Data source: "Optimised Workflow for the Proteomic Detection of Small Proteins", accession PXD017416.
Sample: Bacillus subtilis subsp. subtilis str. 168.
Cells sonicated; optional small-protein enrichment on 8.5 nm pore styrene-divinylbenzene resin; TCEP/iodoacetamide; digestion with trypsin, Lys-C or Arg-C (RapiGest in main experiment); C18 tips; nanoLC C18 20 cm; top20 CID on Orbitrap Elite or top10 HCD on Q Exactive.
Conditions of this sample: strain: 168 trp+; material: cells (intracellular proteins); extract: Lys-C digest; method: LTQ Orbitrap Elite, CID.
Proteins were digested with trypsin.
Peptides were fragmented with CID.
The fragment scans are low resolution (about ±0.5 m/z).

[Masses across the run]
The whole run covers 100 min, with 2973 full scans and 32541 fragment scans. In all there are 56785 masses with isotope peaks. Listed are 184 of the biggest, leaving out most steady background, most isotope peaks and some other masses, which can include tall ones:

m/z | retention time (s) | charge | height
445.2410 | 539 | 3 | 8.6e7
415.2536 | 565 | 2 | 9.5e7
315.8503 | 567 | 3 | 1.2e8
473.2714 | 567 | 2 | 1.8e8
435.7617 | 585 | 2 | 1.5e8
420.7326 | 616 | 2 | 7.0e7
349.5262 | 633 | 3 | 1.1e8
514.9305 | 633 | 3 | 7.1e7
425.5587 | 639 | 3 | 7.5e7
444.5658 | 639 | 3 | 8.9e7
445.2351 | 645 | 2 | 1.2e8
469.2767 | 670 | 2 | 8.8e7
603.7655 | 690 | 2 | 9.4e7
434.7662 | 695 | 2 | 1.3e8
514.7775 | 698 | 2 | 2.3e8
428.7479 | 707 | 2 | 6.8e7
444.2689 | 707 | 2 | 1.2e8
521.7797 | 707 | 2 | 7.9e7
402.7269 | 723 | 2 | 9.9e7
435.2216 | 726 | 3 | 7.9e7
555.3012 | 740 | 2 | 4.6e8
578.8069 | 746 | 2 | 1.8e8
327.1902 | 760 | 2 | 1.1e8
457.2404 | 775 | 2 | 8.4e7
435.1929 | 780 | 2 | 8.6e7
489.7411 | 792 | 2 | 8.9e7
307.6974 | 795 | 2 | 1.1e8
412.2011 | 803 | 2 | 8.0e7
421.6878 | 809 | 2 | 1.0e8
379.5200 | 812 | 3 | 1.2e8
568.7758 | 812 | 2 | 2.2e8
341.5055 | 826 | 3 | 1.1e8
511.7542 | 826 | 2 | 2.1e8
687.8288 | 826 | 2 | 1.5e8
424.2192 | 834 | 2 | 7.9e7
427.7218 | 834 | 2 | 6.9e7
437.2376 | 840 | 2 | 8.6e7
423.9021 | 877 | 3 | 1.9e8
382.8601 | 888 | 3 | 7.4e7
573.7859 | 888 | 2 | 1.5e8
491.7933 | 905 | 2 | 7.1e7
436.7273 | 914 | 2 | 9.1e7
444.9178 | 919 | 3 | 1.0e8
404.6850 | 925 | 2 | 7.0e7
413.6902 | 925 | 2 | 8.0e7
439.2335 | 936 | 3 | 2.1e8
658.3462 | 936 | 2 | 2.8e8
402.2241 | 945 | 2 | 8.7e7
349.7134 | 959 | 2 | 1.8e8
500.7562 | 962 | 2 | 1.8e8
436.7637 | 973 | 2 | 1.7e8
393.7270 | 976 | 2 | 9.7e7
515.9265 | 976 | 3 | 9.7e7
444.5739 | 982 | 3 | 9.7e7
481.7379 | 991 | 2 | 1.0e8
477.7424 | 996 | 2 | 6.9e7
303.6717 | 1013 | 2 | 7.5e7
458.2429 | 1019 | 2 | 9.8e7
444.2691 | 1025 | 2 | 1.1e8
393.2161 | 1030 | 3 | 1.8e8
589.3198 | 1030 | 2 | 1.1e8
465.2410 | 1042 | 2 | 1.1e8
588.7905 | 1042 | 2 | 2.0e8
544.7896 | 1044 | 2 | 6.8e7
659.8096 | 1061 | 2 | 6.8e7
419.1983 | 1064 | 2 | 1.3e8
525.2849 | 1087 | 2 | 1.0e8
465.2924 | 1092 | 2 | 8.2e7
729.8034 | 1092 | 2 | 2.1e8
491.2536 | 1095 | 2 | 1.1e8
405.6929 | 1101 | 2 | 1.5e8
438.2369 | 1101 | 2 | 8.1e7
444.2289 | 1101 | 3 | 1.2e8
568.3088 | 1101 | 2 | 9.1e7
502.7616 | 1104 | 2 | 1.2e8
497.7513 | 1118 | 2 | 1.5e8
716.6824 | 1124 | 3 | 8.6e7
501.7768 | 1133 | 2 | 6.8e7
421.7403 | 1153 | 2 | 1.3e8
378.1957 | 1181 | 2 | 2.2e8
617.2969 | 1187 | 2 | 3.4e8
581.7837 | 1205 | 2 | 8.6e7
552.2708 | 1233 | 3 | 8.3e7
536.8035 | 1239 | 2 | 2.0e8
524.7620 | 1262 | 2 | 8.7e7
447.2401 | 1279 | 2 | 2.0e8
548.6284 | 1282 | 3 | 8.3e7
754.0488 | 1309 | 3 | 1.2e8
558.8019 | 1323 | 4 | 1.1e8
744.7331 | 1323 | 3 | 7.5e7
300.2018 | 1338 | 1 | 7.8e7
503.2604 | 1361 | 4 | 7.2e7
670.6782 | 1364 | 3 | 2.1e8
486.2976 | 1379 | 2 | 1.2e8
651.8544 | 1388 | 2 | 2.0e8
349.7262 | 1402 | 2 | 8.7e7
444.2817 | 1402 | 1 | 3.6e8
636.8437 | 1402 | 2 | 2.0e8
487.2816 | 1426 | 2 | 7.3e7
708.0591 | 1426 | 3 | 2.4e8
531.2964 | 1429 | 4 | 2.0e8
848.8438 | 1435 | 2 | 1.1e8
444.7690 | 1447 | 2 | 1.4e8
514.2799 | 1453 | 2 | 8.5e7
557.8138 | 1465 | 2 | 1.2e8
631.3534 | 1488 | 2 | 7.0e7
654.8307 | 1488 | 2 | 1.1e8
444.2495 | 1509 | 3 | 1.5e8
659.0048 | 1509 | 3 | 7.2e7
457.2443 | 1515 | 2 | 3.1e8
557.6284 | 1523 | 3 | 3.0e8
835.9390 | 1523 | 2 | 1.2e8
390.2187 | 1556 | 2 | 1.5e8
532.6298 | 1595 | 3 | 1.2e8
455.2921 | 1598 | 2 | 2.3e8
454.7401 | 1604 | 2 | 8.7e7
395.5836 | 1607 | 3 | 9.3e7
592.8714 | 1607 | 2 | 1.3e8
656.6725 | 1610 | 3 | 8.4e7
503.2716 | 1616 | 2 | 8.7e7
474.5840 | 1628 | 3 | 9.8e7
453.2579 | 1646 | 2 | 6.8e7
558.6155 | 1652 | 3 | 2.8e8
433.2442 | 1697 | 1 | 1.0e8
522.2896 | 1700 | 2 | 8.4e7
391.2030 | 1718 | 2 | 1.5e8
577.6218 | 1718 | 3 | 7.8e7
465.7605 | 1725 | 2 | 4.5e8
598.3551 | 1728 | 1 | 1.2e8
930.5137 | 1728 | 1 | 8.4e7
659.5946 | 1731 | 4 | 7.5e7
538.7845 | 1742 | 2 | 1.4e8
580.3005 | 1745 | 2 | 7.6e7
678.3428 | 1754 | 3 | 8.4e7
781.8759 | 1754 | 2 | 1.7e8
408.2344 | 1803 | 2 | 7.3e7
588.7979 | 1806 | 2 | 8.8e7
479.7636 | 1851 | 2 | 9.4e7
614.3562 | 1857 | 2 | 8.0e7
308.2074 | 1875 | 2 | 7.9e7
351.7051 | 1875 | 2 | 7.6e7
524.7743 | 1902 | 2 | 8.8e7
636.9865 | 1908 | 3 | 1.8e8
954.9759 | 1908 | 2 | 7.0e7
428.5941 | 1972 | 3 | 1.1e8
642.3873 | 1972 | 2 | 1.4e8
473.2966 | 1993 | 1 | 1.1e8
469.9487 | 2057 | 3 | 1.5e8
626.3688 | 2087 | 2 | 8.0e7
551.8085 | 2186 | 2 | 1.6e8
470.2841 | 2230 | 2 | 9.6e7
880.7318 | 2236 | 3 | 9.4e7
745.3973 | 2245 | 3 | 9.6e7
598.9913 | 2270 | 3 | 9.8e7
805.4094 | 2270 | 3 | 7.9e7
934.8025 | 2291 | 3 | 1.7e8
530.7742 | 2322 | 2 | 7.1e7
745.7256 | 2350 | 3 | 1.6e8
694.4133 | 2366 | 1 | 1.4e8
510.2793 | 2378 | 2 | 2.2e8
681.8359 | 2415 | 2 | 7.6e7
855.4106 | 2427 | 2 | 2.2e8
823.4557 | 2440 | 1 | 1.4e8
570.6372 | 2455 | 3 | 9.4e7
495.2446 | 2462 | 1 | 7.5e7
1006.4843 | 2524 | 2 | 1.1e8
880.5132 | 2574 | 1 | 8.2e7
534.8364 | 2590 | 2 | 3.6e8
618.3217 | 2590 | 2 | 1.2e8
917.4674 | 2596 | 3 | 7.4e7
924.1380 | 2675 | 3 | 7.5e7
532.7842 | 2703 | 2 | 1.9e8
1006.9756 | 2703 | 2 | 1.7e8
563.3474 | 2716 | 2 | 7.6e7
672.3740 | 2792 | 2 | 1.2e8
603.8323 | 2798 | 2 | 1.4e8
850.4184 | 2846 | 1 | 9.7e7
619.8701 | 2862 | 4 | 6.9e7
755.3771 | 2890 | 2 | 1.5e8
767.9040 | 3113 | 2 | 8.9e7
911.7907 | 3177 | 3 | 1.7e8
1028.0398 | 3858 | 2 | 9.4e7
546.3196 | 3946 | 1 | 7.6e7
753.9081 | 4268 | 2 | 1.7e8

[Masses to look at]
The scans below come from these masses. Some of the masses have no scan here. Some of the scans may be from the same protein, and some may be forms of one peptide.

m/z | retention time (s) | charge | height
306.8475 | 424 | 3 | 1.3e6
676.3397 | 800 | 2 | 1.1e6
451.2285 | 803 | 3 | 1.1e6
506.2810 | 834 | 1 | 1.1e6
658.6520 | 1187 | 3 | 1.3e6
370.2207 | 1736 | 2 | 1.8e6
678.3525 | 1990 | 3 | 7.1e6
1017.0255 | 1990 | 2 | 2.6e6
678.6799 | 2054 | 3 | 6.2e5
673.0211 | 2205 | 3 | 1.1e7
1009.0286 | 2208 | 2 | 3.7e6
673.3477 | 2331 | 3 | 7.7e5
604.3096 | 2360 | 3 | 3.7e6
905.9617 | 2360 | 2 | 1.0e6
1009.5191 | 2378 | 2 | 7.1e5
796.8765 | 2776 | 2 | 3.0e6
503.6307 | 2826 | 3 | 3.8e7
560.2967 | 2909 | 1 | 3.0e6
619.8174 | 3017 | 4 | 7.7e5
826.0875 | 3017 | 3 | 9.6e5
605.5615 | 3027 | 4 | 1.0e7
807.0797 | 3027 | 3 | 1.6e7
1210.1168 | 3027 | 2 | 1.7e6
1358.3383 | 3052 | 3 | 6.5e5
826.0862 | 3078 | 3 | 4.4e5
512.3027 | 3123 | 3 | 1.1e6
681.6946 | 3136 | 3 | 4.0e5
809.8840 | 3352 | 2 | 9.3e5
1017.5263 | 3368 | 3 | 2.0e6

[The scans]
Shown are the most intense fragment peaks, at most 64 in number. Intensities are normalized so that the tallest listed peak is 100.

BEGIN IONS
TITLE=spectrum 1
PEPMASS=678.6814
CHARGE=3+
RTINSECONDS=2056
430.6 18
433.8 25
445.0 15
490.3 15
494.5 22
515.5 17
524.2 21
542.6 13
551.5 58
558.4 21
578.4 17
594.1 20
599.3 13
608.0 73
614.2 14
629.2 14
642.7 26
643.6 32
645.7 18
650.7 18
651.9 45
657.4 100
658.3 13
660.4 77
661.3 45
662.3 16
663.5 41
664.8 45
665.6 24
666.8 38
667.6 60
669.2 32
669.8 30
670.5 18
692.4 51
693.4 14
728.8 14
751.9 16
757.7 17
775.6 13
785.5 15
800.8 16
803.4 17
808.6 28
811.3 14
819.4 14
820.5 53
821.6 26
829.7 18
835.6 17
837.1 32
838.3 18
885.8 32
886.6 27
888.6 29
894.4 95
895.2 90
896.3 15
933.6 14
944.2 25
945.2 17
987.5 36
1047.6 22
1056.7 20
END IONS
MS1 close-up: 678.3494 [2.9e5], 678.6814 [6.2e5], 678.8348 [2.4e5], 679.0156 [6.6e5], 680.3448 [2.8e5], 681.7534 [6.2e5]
Possible peptides:
1. M[Oxidation]VDGIRSLVNLQNNSQ[Deamidated]TK | 0.65
2. M[Oxidation]VDGIRSLVNLQNN[Deamidated]SQTK | 0.25
The fragments leave the site open.
Protein: Uncharacterized protein YdjO (ydjO, O34759)
Fragment matches, taking the likeliest candidate:
578.4: y5
692.4: y6 +N
820.5: y7 +Q
933.6: y8 +L
1047.6: y9 +N
751.9: y13²⁺
808.6: y14²⁺ +I
837.1: y15²⁺ +G
944.2: y17²⁺ +VD
775.6: b7
888.6: b8 +L
445.0: b8²⁺
987.5: b9 +V
494.5: b9²⁺
551.5: b10²⁺ +N
608.0: b11²⁺ +L
829.7: b15²⁺
803.4: y7-NH3
894.4: b16²⁺ or y16²⁺
693.4: y6 13C
821.6: y7 13C

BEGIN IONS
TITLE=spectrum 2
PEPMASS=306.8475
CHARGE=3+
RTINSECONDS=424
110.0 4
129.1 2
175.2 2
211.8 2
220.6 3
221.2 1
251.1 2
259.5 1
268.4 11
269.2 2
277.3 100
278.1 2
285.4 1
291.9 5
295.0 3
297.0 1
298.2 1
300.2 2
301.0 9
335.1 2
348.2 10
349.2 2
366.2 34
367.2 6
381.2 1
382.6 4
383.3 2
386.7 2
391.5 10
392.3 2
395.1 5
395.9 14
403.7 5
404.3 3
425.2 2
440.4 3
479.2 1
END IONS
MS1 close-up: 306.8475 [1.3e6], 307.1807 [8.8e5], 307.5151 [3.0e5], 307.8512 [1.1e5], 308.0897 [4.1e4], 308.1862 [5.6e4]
Possible peptides:
1. HIDIHRK | 0.99
Protein: Translational regulator CsrA (csrA, P33911)
Fragment matches:
440.4: y3 +HRK
277.3: y4²⁺ +I
391.5: y6²⁺ +ID
251.1: b2 +HI
366.2: b3 +D
386.7: b6²⁺ +IHR
129.1: y1-H2O
348.2: b3-H2O
301.0: p-H2O³⁺
367.2: b3 13C

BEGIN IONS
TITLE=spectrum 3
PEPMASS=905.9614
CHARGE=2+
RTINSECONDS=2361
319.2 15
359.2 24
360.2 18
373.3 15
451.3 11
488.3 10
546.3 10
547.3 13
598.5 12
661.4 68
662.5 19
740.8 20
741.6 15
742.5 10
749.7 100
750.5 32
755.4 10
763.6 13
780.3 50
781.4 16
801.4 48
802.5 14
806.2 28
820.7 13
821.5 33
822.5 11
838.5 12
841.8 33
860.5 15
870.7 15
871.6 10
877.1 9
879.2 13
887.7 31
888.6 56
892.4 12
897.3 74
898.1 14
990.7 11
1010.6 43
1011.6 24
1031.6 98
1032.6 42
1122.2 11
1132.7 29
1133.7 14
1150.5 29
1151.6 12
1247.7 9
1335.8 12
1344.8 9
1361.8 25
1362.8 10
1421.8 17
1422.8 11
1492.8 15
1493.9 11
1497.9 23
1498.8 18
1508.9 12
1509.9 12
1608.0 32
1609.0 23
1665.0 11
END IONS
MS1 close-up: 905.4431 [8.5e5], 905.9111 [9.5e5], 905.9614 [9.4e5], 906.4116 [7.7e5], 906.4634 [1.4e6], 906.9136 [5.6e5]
Possible peptides:
1. EALPGTIRGDYGMFVGK | 0.99
Protein: Nucleoside diphosphate kinase (ndk, P31103)
Fragment matches:
801.4: y7
1497.9: y14
749.7: y14²⁺
806.2: y15²⁺ +L
841.8: y16²⁺ +A
838.5: b8
1010.6: b10 +GD
1361.8: b13 +YGM
1508.9: b14 +F
1608.0: b15 +V
821.5: b8-NH3
1344.8: b13-NH3
1665.0: b16 or y16-NH3
897.3: p-H2O²⁺
802.5: y7 13C
822.5: b8-NH3 13C
1011.6: b10 13C
1362.8: b13 13C
1498.8: y14 13C
1509.9: b14 13C
1609.0: b15 13C

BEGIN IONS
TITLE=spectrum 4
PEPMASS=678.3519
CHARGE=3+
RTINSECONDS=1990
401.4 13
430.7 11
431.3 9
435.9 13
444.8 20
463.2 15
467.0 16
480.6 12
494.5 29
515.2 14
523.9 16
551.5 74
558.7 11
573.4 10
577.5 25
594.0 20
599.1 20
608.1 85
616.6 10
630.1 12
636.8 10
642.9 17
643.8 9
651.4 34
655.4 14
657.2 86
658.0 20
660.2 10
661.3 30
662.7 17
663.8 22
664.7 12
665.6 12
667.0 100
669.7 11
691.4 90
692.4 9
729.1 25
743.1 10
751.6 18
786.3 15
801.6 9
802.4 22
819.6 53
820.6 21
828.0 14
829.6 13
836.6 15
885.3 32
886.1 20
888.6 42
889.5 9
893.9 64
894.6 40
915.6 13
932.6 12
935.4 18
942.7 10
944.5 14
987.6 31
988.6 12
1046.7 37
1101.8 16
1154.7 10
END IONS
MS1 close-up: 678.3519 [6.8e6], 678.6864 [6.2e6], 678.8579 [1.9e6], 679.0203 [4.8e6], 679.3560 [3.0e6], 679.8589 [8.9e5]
Possible peptides:
1. M[Oxidation]VDGIRSLVNLQNNSQTK | 0.99
Protein: Uncharacterized protein YdjO (ydjO, O34759)
Fragment matches:
463.2: y4
577.5: y5 +N
691.4: y6 +N
819.6: y7 +Q
932.6: y8 +L
467.0: y8²⁺
1046.7: y9 +N
523.9: y9²⁺
573.4: y10²⁺ +V
630.1: y11²⁺ +L
751.6: y13²⁺ +RS
836.6: y15²⁺ +GI
888.6: b8
987.6: b9 +V
494.5: b9²⁺
551.5: b10²⁺ +N
608.1: b11²⁺ +L
729.1: b13²⁺ +QN
786.3: b14²⁺ +N
829.6: b15²⁺ +S
802.4: y7-NH3
915.6: y8-NH3
599.1: b11-H2O²⁺
893.9: y16²⁺ or b16²⁺
692.4: y6 13C
820.6: y7 13C
889.5: b8 13C
988.6: b9 13C

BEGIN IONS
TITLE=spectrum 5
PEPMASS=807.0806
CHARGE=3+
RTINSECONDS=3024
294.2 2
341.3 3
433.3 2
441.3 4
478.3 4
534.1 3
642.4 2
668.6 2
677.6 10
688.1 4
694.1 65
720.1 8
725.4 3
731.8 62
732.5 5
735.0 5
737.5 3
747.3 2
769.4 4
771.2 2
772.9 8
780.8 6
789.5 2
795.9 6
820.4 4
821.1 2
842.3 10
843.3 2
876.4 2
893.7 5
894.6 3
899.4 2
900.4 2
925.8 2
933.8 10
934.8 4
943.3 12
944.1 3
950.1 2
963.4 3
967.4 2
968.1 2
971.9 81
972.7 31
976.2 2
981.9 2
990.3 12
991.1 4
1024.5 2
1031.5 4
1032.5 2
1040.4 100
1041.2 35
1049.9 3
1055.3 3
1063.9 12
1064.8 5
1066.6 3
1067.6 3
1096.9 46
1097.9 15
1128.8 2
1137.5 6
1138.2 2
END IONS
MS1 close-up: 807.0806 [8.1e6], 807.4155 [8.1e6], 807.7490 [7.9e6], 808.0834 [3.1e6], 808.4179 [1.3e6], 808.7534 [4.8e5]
Possible peptides:
1. NIIHGSDSLESAEREINIFFK | 0.99
Protein: Nucleoside diphosphate kinase (ndk, P31103)
Fragment matches:
441.3: y3 +FFK
842.3: y14²⁺
943.3: y16²⁺ +SD
971.9: y17²⁺ +G
1040.4: y18²⁺ +H
694.1: y18³⁺
1096.9: y19²⁺ +I
731.8: y19³⁺
341.3: b3 +NII
478.3: b4 +H
737.5: b7 +GSD
876.4: b16²⁺
990.3: b18²⁺ +NI
1063.9: b19²⁺ +F
677.6: y11²⁺ or b13²⁺
933.8: b17²⁺ or y16-H2O²⁺

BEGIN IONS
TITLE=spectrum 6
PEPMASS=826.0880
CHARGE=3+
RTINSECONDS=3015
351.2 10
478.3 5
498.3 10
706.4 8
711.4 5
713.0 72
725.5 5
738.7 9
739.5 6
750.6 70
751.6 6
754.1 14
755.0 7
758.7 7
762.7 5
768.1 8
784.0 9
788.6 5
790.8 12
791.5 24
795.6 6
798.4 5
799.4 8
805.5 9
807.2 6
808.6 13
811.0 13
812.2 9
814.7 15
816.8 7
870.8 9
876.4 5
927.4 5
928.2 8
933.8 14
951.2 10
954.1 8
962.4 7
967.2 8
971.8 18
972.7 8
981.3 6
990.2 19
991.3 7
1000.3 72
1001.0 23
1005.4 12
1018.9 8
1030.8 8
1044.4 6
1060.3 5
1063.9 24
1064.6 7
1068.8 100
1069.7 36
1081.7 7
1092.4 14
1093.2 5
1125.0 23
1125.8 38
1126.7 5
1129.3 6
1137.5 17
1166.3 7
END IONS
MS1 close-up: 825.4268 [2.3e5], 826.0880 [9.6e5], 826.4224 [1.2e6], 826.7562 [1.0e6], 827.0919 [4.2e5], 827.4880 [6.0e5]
Possible peptides: unassigned

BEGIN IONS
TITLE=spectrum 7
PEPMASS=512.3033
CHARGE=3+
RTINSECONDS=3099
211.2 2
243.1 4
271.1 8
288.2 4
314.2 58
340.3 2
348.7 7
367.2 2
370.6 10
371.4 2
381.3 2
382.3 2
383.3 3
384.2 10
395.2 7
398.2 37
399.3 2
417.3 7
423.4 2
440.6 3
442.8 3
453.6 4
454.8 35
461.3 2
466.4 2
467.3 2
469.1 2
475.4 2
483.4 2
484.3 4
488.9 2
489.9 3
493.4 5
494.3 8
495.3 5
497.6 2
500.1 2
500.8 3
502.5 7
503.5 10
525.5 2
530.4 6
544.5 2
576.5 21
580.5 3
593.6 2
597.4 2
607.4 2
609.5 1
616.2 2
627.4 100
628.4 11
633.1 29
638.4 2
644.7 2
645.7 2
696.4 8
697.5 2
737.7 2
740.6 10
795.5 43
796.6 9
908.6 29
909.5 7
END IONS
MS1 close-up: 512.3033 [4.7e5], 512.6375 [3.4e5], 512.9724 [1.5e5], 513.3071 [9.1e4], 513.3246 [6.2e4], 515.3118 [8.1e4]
Possible peptides: unknown

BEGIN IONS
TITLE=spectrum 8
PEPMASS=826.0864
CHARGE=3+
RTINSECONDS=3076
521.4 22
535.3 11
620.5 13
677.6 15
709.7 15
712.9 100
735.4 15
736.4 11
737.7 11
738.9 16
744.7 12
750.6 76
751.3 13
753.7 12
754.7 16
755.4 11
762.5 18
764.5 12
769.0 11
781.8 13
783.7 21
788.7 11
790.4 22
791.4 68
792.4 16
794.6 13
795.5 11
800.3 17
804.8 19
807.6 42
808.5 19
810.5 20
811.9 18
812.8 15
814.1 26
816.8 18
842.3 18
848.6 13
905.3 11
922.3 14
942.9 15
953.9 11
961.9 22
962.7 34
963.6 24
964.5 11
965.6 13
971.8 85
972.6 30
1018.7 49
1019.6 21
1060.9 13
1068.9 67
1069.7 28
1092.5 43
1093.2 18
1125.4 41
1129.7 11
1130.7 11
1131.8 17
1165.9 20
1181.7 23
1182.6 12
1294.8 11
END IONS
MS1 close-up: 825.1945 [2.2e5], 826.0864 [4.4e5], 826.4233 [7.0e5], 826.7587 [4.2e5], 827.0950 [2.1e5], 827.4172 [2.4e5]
Compared with scan 5, this peptide measures about 57.02 Da heavier. The peaks in common include that scan's y14²⁺, y16²⁺ and y17²⁺. Moved by the same mass, divided by the ion's charge: that scan's b4 to 535.3, b16²⁺ to 905.3, b18²⁺ to 1018.7, b19²⁺ to 1092.5, y18²⁺ to 1068.9.
Possible peptides:
1. NIIH[Carbamidomethyl]GSDSLESAEREINIFFK | 0.70
Protein: Nucleoside diphosphate kinase (ndk, P31103), if the peptide is right
Fragment matches:
677.6: y11²⁺
842.3: y14²⁺ +SLE
942.9: y16²⁺ +SD
971.8: y17²⁺ +G
1068.9: y18²⁺ +H[Carbamidomethyl]
712.9: y18³⁺
1125.4: y19²⁺ +I
750.6: y19³⁺
1181.7: y20²⁺ +I
535.3: b4
848.6: b15²⁺
905.3: b16²⁺ +I
961.9: b17²⁺ +N
1018.7: b18²⁺ +I
1092.5: b19²⁺ +F

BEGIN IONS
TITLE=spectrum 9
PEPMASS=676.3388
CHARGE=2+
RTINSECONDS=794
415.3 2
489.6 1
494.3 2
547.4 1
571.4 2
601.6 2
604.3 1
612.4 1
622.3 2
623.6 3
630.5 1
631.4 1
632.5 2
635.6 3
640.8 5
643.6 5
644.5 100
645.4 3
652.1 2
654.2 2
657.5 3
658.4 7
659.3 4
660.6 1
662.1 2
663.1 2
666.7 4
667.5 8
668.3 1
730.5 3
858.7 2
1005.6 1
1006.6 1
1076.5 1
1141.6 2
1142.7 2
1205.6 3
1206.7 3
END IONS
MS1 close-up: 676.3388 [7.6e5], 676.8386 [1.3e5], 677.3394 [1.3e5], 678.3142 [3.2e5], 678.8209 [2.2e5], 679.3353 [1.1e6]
Possible peptides:
1. LMRVTEQM[Oxidation]AEK | 0.90
Protein: Nucleoside diphosphate kinase (ndk, P31103)
Fragment matches:
494.3: y4
622.3: y5 +Q
601.6: b5
730.5: b6 +E
858.7: b7 +Q
1205.6: b10 +M[Oxidation]AE
667.5: p-H2O²⁺
1206.7: b10 13C

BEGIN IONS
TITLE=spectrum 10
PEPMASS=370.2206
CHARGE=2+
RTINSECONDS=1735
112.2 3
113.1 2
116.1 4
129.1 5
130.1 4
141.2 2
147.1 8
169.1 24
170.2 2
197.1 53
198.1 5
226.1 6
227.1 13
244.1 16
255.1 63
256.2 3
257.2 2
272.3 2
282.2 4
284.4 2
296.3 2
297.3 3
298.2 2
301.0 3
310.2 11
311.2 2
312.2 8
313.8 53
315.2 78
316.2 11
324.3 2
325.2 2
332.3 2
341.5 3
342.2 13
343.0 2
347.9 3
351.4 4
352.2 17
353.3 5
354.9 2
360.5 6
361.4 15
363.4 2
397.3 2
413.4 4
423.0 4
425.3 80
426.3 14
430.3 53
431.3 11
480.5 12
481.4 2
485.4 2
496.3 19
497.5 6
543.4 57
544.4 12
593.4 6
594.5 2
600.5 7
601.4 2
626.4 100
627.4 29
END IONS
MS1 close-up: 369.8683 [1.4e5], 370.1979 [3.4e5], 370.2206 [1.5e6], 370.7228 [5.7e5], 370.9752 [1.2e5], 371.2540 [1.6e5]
Possible peptides:
1. [Delta:H(2)C(2)]-LGIDAPK | 0.80
Protein: Translational regulator CsrA (csrA, P33911), if the peptide is right
Fragment matches:
147.1: y1 +K
244.1: y2 +P
315.2: y3 +A
430.3: y4 +D
543.4: y5 +I
197.1: b2 +[Delta:H(2)C(2)]-LG
310.2: b3 +I
425.3: b4 +D
496.3: b5 +A
593.4: b6 +P
129.1: y1-H2O
226.1: y2-H2O
227.1: y2-NH3
112.2: a1
169.1: a2
282.2: a3
361.4: p-H2O²⁺
426.3: b4 13C
431.3: y4 13C
497.5: b5 13C
544.4: y5 13C
594.5: b6 13C

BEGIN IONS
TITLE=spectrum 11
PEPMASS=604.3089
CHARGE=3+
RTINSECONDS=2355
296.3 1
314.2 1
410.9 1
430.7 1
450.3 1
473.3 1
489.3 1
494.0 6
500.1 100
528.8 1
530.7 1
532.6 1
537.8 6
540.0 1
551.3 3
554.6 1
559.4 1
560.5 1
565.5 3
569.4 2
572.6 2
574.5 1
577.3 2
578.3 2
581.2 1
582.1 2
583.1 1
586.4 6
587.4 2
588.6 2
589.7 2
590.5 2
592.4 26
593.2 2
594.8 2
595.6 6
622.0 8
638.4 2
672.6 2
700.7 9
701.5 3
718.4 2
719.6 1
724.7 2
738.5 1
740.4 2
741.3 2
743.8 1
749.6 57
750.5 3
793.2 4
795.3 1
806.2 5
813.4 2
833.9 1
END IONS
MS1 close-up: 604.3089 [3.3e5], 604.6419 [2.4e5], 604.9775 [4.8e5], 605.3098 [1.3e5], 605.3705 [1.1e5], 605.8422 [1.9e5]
Possible peptides:
1. EALPGTIRGDYGMFVGK | 0.99
Protein: Nucleoside diphosphate kinase (ndk, P31103)
Fragment matches:
638.4: y6
565.5: y10²⁺
622.0: y11²⁺ +I
700.7: y13²⁺ +GT
749.6: y14²⁺ +P
500.1: y14³⁺
806.2: y15²⁺ +L
537.8: y15³⁺
569.4: b6
551.3: b6-H2O

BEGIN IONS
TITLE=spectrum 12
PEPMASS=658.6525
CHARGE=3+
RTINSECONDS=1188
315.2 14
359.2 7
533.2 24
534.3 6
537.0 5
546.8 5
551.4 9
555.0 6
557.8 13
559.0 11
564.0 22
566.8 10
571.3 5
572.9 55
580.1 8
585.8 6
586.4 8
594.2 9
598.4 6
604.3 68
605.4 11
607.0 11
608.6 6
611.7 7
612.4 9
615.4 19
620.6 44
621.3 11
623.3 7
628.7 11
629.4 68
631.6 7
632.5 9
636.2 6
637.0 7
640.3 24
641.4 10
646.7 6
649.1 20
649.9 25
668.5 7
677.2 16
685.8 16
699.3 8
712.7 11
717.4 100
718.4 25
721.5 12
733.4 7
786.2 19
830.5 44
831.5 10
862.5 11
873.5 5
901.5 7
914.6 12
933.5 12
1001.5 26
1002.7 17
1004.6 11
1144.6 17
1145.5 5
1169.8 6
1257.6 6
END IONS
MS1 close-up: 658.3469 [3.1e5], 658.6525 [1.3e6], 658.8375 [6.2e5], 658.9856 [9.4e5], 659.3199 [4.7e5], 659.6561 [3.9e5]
Possible peptides:
1. VTRDNAEDNEIIAEQEK | 0.99
Protein: Uncharacterized membrane protein YubF (yubF, O32082)
Fragment matches:
533.2: y4
604.3: y5 +A
717.4: y6 +I
359.2: y6²⁺
830.5: y7 +I
901.5: b8
1144.6: b10 +NE
572.9: b10²⁺
1257.6: b11 +I
629.4: b11²⁺
721.5: b13²⁺ +IA
914.6: b16²⁺ +EQE
699.3: y6-H2O
585.8: y10-H2O²⁺
640.3: b6-NH3
564.0: b10-H2O²⁺
685.8: b12²⁺ or y12-H2O²⁺
534.3: y4 13C
605.4: y5 13C
641.4: b6-NH3 13C
718.4: y6 13C
831.5: y7 13C
1145.5: b10 13C

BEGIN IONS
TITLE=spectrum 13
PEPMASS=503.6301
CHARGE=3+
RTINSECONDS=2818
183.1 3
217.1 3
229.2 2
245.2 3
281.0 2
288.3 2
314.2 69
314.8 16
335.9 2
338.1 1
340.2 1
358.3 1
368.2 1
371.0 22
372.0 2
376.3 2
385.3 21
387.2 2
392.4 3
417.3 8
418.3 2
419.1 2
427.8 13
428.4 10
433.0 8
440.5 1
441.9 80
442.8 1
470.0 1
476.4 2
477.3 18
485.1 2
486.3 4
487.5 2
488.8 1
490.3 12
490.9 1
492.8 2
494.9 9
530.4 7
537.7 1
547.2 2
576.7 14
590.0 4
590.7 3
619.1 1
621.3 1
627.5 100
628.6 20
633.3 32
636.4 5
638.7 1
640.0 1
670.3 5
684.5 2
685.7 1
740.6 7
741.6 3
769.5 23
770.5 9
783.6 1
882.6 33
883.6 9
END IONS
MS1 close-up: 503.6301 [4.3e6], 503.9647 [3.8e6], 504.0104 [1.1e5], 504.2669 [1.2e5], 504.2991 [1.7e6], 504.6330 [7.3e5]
Possible peptides:
1. RELALSVLETHLK | 0.35
Protein: PLP-dependent aminotransferase family protein (J5227_10580, A0A8I2B5J6), if the peptide is right
Fragment matches:
627.5: y5
314.2: y5²⁺
740.6: y6 +L
670.3: b6
335.9: b6²⁺
769.5: b7 +V
385.3: b7²⁺
882.6: b8 +L
441.9: b8²⁺
376.3: b7-H2O²⁺
433.0: b8-H2O²⁺
371.0: y6²⁺ or y10³⁺
628.6: y5 13C
741.6: y6 13C
770.5: b7 13C
883.6: b8 13C

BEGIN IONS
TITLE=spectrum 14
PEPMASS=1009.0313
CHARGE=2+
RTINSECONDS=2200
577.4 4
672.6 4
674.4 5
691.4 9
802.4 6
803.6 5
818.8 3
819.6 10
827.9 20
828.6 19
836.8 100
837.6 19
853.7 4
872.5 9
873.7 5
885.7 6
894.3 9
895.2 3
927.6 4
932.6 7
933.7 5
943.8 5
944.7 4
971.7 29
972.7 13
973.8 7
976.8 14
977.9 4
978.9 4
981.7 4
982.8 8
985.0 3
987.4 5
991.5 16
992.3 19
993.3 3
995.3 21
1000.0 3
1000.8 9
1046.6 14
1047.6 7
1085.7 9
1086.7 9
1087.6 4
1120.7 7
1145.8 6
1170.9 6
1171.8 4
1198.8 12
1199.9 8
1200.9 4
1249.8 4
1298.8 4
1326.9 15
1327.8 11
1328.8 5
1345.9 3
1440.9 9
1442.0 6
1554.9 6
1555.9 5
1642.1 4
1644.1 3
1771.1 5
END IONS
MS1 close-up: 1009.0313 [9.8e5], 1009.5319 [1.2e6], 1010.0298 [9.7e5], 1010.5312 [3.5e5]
Compared with scan 4, the neutral mass is about 15.99 Da lighter. Shared peaks include that scan's y5, y6, y7, y8, y9 and y15²⁺. Moved by the same mass: scan 4's b8 to 872.5, b9 to 971.7.
Possible peptides:
1. MVDGIRSLVNLQNNSQTK | 0.99
Protein: Uncharacterized protein YdjO (ydjO, O34759)
Fragment matches:
577.4: y5
691.4: y6 +N
819.6: y7 +Q
932.6: y8 +L
1046.6: y9 +N
1145.8: y10 +V
1345.9: y12 +SL
836.8: y15²⁺ +GIR
894.3: y16²⁺ +D
672.6: b6
872.5: b8 +SL
971.7: b9 +V
1085.7: b10 +N
1198.8: b11 +L
1326.9: b12 +Q
1440.9: b13 +N
1554.9: b14 +N
1642.1: b15 +S
674.4: y6-NH3
802.4: y7-NH3
1170.9: a11
1298.8: a12
873.7: b8 13C
972.7: b9 13C
1047.6: y9 13C
1199.9: b11 13C
1442.0: b13 13C
1555.9: b14 13C

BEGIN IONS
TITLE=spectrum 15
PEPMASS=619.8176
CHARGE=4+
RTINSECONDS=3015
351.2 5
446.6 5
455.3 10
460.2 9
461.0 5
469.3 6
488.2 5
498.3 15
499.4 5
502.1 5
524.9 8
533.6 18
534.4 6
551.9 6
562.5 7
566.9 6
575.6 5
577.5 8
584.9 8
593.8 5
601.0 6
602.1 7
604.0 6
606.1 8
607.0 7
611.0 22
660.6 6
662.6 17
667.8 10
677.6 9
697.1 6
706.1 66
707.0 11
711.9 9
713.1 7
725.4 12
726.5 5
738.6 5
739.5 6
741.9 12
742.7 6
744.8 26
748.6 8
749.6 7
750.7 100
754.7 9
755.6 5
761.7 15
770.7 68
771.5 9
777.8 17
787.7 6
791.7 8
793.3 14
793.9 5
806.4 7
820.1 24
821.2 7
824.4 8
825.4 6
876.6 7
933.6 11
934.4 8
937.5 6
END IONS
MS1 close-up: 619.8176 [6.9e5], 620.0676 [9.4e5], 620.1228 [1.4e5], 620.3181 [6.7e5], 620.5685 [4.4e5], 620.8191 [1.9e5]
Possible peptides: none found

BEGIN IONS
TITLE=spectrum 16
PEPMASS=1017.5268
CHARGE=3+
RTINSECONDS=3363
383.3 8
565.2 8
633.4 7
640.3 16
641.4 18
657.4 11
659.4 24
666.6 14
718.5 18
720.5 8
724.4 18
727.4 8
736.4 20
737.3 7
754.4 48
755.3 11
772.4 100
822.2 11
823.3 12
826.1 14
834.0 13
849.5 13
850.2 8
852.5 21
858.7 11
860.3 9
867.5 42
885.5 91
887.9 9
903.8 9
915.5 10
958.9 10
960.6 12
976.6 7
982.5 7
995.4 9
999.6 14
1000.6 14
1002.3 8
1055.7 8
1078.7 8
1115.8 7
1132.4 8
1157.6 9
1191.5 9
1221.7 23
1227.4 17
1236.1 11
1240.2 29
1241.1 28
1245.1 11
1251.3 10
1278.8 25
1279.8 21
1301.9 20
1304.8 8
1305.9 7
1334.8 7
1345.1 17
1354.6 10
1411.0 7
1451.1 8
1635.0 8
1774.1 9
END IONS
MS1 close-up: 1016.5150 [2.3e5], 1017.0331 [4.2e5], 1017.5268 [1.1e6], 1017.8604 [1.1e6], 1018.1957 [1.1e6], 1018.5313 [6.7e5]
Possible peptides:
1. EIYLTIQEENNRAAALSSDVISALSSQK | 0.90
Protein: Translational regulator CsrA (csrA, P33911)
Fragment matches:
633.4: y6
720.5: y7 +S
1221.7: y12
1334.8: y13 +L
852.5: y17²⁺
823.3: b14²⁺
958.9: b17²⁺ +ALS
1245.1: b23²⁺
1301.9: b24²⁺ +L
1345.1: b25²⁺ +S
1236.1: b23-H2O²⁺
915.5: b16²⁺ or y9-NH3

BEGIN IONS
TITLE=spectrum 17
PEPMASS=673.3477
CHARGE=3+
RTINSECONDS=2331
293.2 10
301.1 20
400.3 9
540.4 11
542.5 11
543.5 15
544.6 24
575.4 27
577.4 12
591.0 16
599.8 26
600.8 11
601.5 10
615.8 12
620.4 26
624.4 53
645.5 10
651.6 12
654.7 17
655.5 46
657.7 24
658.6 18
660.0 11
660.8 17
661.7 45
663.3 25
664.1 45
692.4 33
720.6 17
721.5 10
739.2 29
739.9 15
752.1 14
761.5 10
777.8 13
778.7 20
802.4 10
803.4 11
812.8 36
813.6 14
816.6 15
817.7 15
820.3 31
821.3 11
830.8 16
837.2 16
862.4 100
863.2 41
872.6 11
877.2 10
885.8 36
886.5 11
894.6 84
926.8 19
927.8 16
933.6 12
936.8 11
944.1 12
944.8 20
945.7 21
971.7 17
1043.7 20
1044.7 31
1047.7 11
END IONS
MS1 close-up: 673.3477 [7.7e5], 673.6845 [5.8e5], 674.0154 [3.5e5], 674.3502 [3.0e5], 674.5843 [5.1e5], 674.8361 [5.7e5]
Against scan 14, the neutral mass is about 0.97 Da heavier. Recurring here: scan 14's b8, b9, y5, y15²⁺ and y16²⁺.
Possible peptides:
1. MVDGIRSLVNLQN[Deamidated]NSQTK | 0.60
2. MVDGIRSLVNLQNNSQ[Deamidated]TK | 0.30
3. MVDGIRSLVNLQNN[Deamidated]SQTK | 0.05
The fragments leave the site open.
Protein: Uncharacterized protein YdjO (ydjO, O34759)
Fragment matches, taking the likeliest candidate:
577.4: y5
692.4: y6 +N[Deamidated]
820.3: y7 +Q
933.6: y8 +L
752.1: y13²⁺
837.2: y15²⁺ +GI
894.6: y16²⁺ +D
944.1: y17²⁺ +V
872.6: b8
971.7: b9 +V
543.5: b10²⁺ +N
599.8: b11²⁺ +L
664.1: b12²⁺ +Q
778.7: b14²⁺ +N[Deamidated]N
885.8: b16²⁺ +SQ
936.8: b17²⁺ +T
803.4: y7-NH3
821.3: y7 13C

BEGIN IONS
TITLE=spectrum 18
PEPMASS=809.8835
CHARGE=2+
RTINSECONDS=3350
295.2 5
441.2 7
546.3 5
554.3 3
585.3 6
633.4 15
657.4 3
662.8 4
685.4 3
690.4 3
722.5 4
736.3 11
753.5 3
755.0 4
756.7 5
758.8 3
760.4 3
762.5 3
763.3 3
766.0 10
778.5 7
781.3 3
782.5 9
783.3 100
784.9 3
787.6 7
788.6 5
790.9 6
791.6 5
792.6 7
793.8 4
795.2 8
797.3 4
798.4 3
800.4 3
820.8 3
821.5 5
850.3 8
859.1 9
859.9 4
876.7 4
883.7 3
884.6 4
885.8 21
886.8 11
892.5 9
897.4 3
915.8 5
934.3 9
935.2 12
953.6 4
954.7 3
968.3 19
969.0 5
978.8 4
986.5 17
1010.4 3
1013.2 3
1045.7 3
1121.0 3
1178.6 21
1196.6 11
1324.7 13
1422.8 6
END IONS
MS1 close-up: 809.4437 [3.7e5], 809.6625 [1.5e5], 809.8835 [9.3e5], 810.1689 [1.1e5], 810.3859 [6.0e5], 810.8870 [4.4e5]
Possible peptides:
1. [Delta:H(2)C(2)]-VADEPFEGDPLKFE | 0.75
Protein: Ferredoxin (fer, P50727), if the peptide is right
Fragment matches:
295.2: y2 +FE
633.4: y5 +PLK
934.3: y8 +EGD
1178.6: y10 +PF
1422.8: y12 +DE
441.2: b4
685.4: b6 +PF
986.5: b9 +EGD
1196.6: b11 +PL
1324.7: b12 +K
657.4: a6

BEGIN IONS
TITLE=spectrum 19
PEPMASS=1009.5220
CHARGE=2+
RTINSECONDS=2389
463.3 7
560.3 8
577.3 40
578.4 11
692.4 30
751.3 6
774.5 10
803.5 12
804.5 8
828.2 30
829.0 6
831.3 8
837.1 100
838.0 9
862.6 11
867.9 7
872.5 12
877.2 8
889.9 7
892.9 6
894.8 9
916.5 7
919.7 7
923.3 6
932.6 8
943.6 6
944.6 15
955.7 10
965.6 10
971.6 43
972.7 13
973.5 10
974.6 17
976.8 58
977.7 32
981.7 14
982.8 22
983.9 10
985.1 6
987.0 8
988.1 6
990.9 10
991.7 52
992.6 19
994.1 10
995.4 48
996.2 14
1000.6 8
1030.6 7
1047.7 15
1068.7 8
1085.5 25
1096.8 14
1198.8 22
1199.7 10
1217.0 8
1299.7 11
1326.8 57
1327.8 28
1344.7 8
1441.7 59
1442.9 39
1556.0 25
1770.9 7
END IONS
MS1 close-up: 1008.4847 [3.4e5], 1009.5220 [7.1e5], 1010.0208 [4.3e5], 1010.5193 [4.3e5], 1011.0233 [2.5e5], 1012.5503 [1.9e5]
Compared with scan 14, the neutral mass is about 0.98 Da heavier. Recurring here: that scan's b8, b9, b10, b11, b12, y5, y15²⁺ and y16²⁺.
Possible peptides:
1. MVDGIRSLVNLQN[Deamidated]NSQTK | 0.95
Protein: Uncharacterized protein YdjO (ydjO, O34759)
Fragment matches:
463.3: y4
577.3: y5 +N
692.4: y6 +N[Deamidated]
1047.7: y9 +NLQ
837.1: y15²⁺
894.8: y16²⁺ +D
872.5: b8
971.6: b9 +V
1085.5: b10 +N
1198.8: b11 +L
1326.8: b12 +Q
1441.7: b13 +N[Deamidated]
1556.0: b14 +N
560.3: y5-NH3
803.5: y7-NH3
916.5: y8-NH3
1030.6: y9-NH3
828.2: y15-H2O²⁺
1068.7: b10-NH3
943.6: a9
1000.6: p-H2O²⁺
578.4: y5 13C
804.5: y7-NH3 13C
972.7: b9 13C
1199.7: b11 13C
1327.8: b12 13C
1442.9: b13 13C

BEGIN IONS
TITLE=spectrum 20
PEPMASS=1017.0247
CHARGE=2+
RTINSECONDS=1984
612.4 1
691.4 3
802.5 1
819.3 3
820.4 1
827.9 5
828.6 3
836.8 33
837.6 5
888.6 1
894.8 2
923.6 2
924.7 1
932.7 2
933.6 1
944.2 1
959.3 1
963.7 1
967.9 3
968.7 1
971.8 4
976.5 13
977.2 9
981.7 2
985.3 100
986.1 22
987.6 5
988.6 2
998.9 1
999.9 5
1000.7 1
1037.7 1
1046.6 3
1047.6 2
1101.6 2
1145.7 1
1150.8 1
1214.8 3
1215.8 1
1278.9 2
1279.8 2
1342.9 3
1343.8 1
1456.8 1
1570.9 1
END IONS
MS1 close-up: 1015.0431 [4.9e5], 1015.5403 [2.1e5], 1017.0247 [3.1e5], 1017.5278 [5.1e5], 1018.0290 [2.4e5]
The same neutral mass as scan 4, in a different charge state and at about the same time. Recurring here: that scan's b9, y6, y7, y9 and y15²⁺.
Possible peptides:
1. M[Oxidation]VDGIRSLVNLQNNSQTK | 0.99
Protein: Uncharacterized protein YdjO (ydjO, O34759)
Fragment matches:
691.4: y6
819.3: y7 +Q
1046.6: y9 +NL
836.8: y15²⁺
987.6: b9
1101.6: b10 +N
1214.8: b11 +L
1342.9: b12 +Q
1456.8: b13 +N
820.4: y7 13C
988.6: b9 13C
1047.6: y9 13C
1215.8: b11 13C
1343.8: b12 13C

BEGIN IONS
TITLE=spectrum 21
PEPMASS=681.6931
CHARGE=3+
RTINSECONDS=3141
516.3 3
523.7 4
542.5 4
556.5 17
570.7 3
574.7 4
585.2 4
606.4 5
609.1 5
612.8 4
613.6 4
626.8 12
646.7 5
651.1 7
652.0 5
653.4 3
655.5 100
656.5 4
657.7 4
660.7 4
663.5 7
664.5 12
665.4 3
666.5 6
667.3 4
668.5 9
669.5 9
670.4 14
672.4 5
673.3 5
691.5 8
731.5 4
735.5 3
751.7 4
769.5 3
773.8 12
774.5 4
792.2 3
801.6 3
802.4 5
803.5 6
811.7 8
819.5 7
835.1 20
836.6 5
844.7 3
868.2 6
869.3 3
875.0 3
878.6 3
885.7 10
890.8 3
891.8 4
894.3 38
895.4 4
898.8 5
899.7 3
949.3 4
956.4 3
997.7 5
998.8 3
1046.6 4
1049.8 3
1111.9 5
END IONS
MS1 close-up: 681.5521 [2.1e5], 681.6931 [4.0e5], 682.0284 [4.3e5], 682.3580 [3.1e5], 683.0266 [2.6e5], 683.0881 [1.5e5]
Against scan 14, the neutral mass is about 26.01 Da heavier. Recurring here: scan 14's y6, y7, y9 and y16²⁺. Shifted by that mass: scan 14's b9 to 997.7.
Possible peptides:
1. [Delta:H(2)C(2)]-MVDGIRSLVNLQNNSQTK | 0.80
Protein: Uncharacterized protein YdjO (ydjO, O34759), if the peptide is right
Fragment matches:
691.5: y6
819.5: y7 +Q
1046.6: y9 +NL
894.3: y16²⁺
542.5: b5
997.7: b9
556.5: b10²⁺ +N
664.5: y12-H2O²⁺
670.4: a6
998.8: b9 13C

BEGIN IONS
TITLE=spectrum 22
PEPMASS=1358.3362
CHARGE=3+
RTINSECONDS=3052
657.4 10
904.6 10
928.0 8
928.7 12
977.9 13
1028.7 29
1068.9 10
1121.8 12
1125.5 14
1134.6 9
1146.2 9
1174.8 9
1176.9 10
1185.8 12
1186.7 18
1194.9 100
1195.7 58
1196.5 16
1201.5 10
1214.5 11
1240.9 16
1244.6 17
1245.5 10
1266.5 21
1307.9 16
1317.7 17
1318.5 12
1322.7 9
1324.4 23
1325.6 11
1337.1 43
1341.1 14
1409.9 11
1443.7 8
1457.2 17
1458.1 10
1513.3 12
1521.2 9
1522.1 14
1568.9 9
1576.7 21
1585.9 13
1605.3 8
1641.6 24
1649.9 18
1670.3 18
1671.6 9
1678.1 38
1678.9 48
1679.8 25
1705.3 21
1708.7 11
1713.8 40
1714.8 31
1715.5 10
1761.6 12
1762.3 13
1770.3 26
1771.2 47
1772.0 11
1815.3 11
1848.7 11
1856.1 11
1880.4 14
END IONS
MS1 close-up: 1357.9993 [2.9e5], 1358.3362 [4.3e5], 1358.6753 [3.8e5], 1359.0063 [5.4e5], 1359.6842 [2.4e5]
Possible peptides:
1. LYTGVLAGEQEYNFVPHVTVGQ[Deamidated]NLSDDEHSDVLGQLK | 0.50
2. LYTGVLAGEQEYNFVPHVTVGQN[Deamidated]LSDDEHSDVLGQLK | 0.35
The fragments leave the site open.
Protein: Putative phosphoesterase YjcG (yjcG, O31629)
Fragment matches, taking the likeliest candidate:
1240.9: y11
1856.1: y17
928.7: y17²⁺
1028.7: y19²⁺ +TV
1457.2: y26²⁺
1649.9: y29²⁺ +EQE
1678.1: y30²⁺ +G
1713.8: y31²⁺ +A
1848.7: y34²⁺ +GVL
904.6: b9
1585.9: b14
1815.3: b33²⁺
1576.7: y28-H2O²⁺
1568.9: b14-NH3

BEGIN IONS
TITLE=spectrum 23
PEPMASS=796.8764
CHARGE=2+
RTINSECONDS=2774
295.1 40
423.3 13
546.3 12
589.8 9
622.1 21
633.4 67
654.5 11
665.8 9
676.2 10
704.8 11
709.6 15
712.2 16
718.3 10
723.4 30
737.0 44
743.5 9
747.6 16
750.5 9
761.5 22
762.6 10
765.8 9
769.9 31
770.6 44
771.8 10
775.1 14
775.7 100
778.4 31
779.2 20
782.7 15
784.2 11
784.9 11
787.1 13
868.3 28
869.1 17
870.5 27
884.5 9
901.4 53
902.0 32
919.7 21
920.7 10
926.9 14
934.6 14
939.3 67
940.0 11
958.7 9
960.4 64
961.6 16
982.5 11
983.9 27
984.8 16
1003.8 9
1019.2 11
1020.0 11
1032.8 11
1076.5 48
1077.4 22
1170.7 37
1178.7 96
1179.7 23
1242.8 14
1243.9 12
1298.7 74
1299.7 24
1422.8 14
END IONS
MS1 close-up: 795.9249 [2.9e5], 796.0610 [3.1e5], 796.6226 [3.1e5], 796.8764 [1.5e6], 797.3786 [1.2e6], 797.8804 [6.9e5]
Possible peptides:
1. VADEPFEGDPLKFE | 0.99
Protein: Ferredoxin (fer, P50727)
Fragment matches:
295.1: y2 +FE
423.3: y3 +K
633.4: y5 +PL
934.6: y8 +EGD
1178.7: y10 +PF
589.8: y10²⁺
654.5: y11²⁺ +E
1422.8: y12 +D
747.6: y13²⁺ +A
960.4: b9
1170.7: b11 +PL
1298.7: b12 +K
723.4: b13²⁺ +F
961.6: b9 13C
1179.7: y10 13C
1299.7: b12 13C

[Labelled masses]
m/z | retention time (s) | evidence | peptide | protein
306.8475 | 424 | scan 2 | HIDIHRK | csrA
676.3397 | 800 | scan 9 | LMRVTEQM[Oxidation]AEK | ndk
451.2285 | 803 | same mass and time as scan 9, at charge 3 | LMRVTEQM[Oxidation]AEK | ndk
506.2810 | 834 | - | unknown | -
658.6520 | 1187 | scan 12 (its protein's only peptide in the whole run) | VTRDNAEDNEIIAEQEK | yubF (rests on one peptide)
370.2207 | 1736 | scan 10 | [Delta:H(2)C(2)]-LGIDAPK (uncertain) | csrA, if the peptide is right
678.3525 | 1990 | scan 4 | M[Oxidation]VDGIRSLVNLQNNSQTK | ydjO
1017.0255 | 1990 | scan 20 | M[Oxidation]VDGIRSLVNLQNNSQTK | ydjO
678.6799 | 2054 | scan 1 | M[Oxidation]VDGIRSLVNLQNNSQ[Deamidated]TK (site uncertain) | ydjO
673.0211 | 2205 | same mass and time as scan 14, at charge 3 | MVDGIRSLVNLQNNSQTK | ydjO
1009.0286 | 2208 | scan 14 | MVDGIRSLVNLQNNSQTK | ydjO
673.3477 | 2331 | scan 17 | MVDGIRSLVNLQN[Deamidated]NSQTK (site uncertain) | ydjO
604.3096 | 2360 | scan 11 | EALPGTIRGDYGMFVGK | ndk
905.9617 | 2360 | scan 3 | EALPGTIRGDYGMFVGK | ndk
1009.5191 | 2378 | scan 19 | MVDGIRSLVNLQN[Deamidated]NSQTK | ydjO
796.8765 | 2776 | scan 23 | VADEPFEGDPLKFE | fer
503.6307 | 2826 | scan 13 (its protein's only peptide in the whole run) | RELALSVLETHLK (only a guess) | PLP-dependent aminotransferase family protein (A0A8I2B5J6), if the peptide is right (rests on one peptide)
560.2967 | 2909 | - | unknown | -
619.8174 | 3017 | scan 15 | unknown | -
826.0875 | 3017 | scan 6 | unknown | -
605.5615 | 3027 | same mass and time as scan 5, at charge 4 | NIIHGSDSLESAEREINIFFK | ndk
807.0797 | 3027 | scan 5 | NIIHGSDSLESAEREINIFFK | ndk
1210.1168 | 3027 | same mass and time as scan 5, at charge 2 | NIIHGSDSLESAEREINIFFK | ndk
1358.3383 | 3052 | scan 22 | LYTGVLAGEQEYNFVPHVTVGQ[Deamidated]NLSDDEHSDVLGQLK (site uncertain) | yjcG
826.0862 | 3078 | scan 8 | NIIH[Carbamidomethyl]GSDSLESAEREINIFFK (uncertain) | ndk, if the peptide is right
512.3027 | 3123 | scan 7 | unknown | -
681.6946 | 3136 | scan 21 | [Delta:H(2)C(2)]-MVDGIRSLVNLQNNSQTK (uncertain) | ydjO, if the peptide is right
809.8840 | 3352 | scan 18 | [Delta:H(2)C(2)]-VADEPFEGDPLKFE (uncertain) | fer, if the peptide is right
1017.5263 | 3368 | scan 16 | EIYLTIQEENNRAAALSSDVISALSSQK | csrA

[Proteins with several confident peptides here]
- Scans 2 and 16: 2 peptides of Translational regulator CsrA (csrA, P33911). These scans cover residues 39-73 of its 74 residues. Scan 10 may belong here too.
- Scans 3, 5, 9 and 11: 3 peptides of Nucleoside diphosphate kinase (ndk, P31103). These scans cover residues 38-48 and 96-133 of its 149 residues. Scan 8 may belong here too.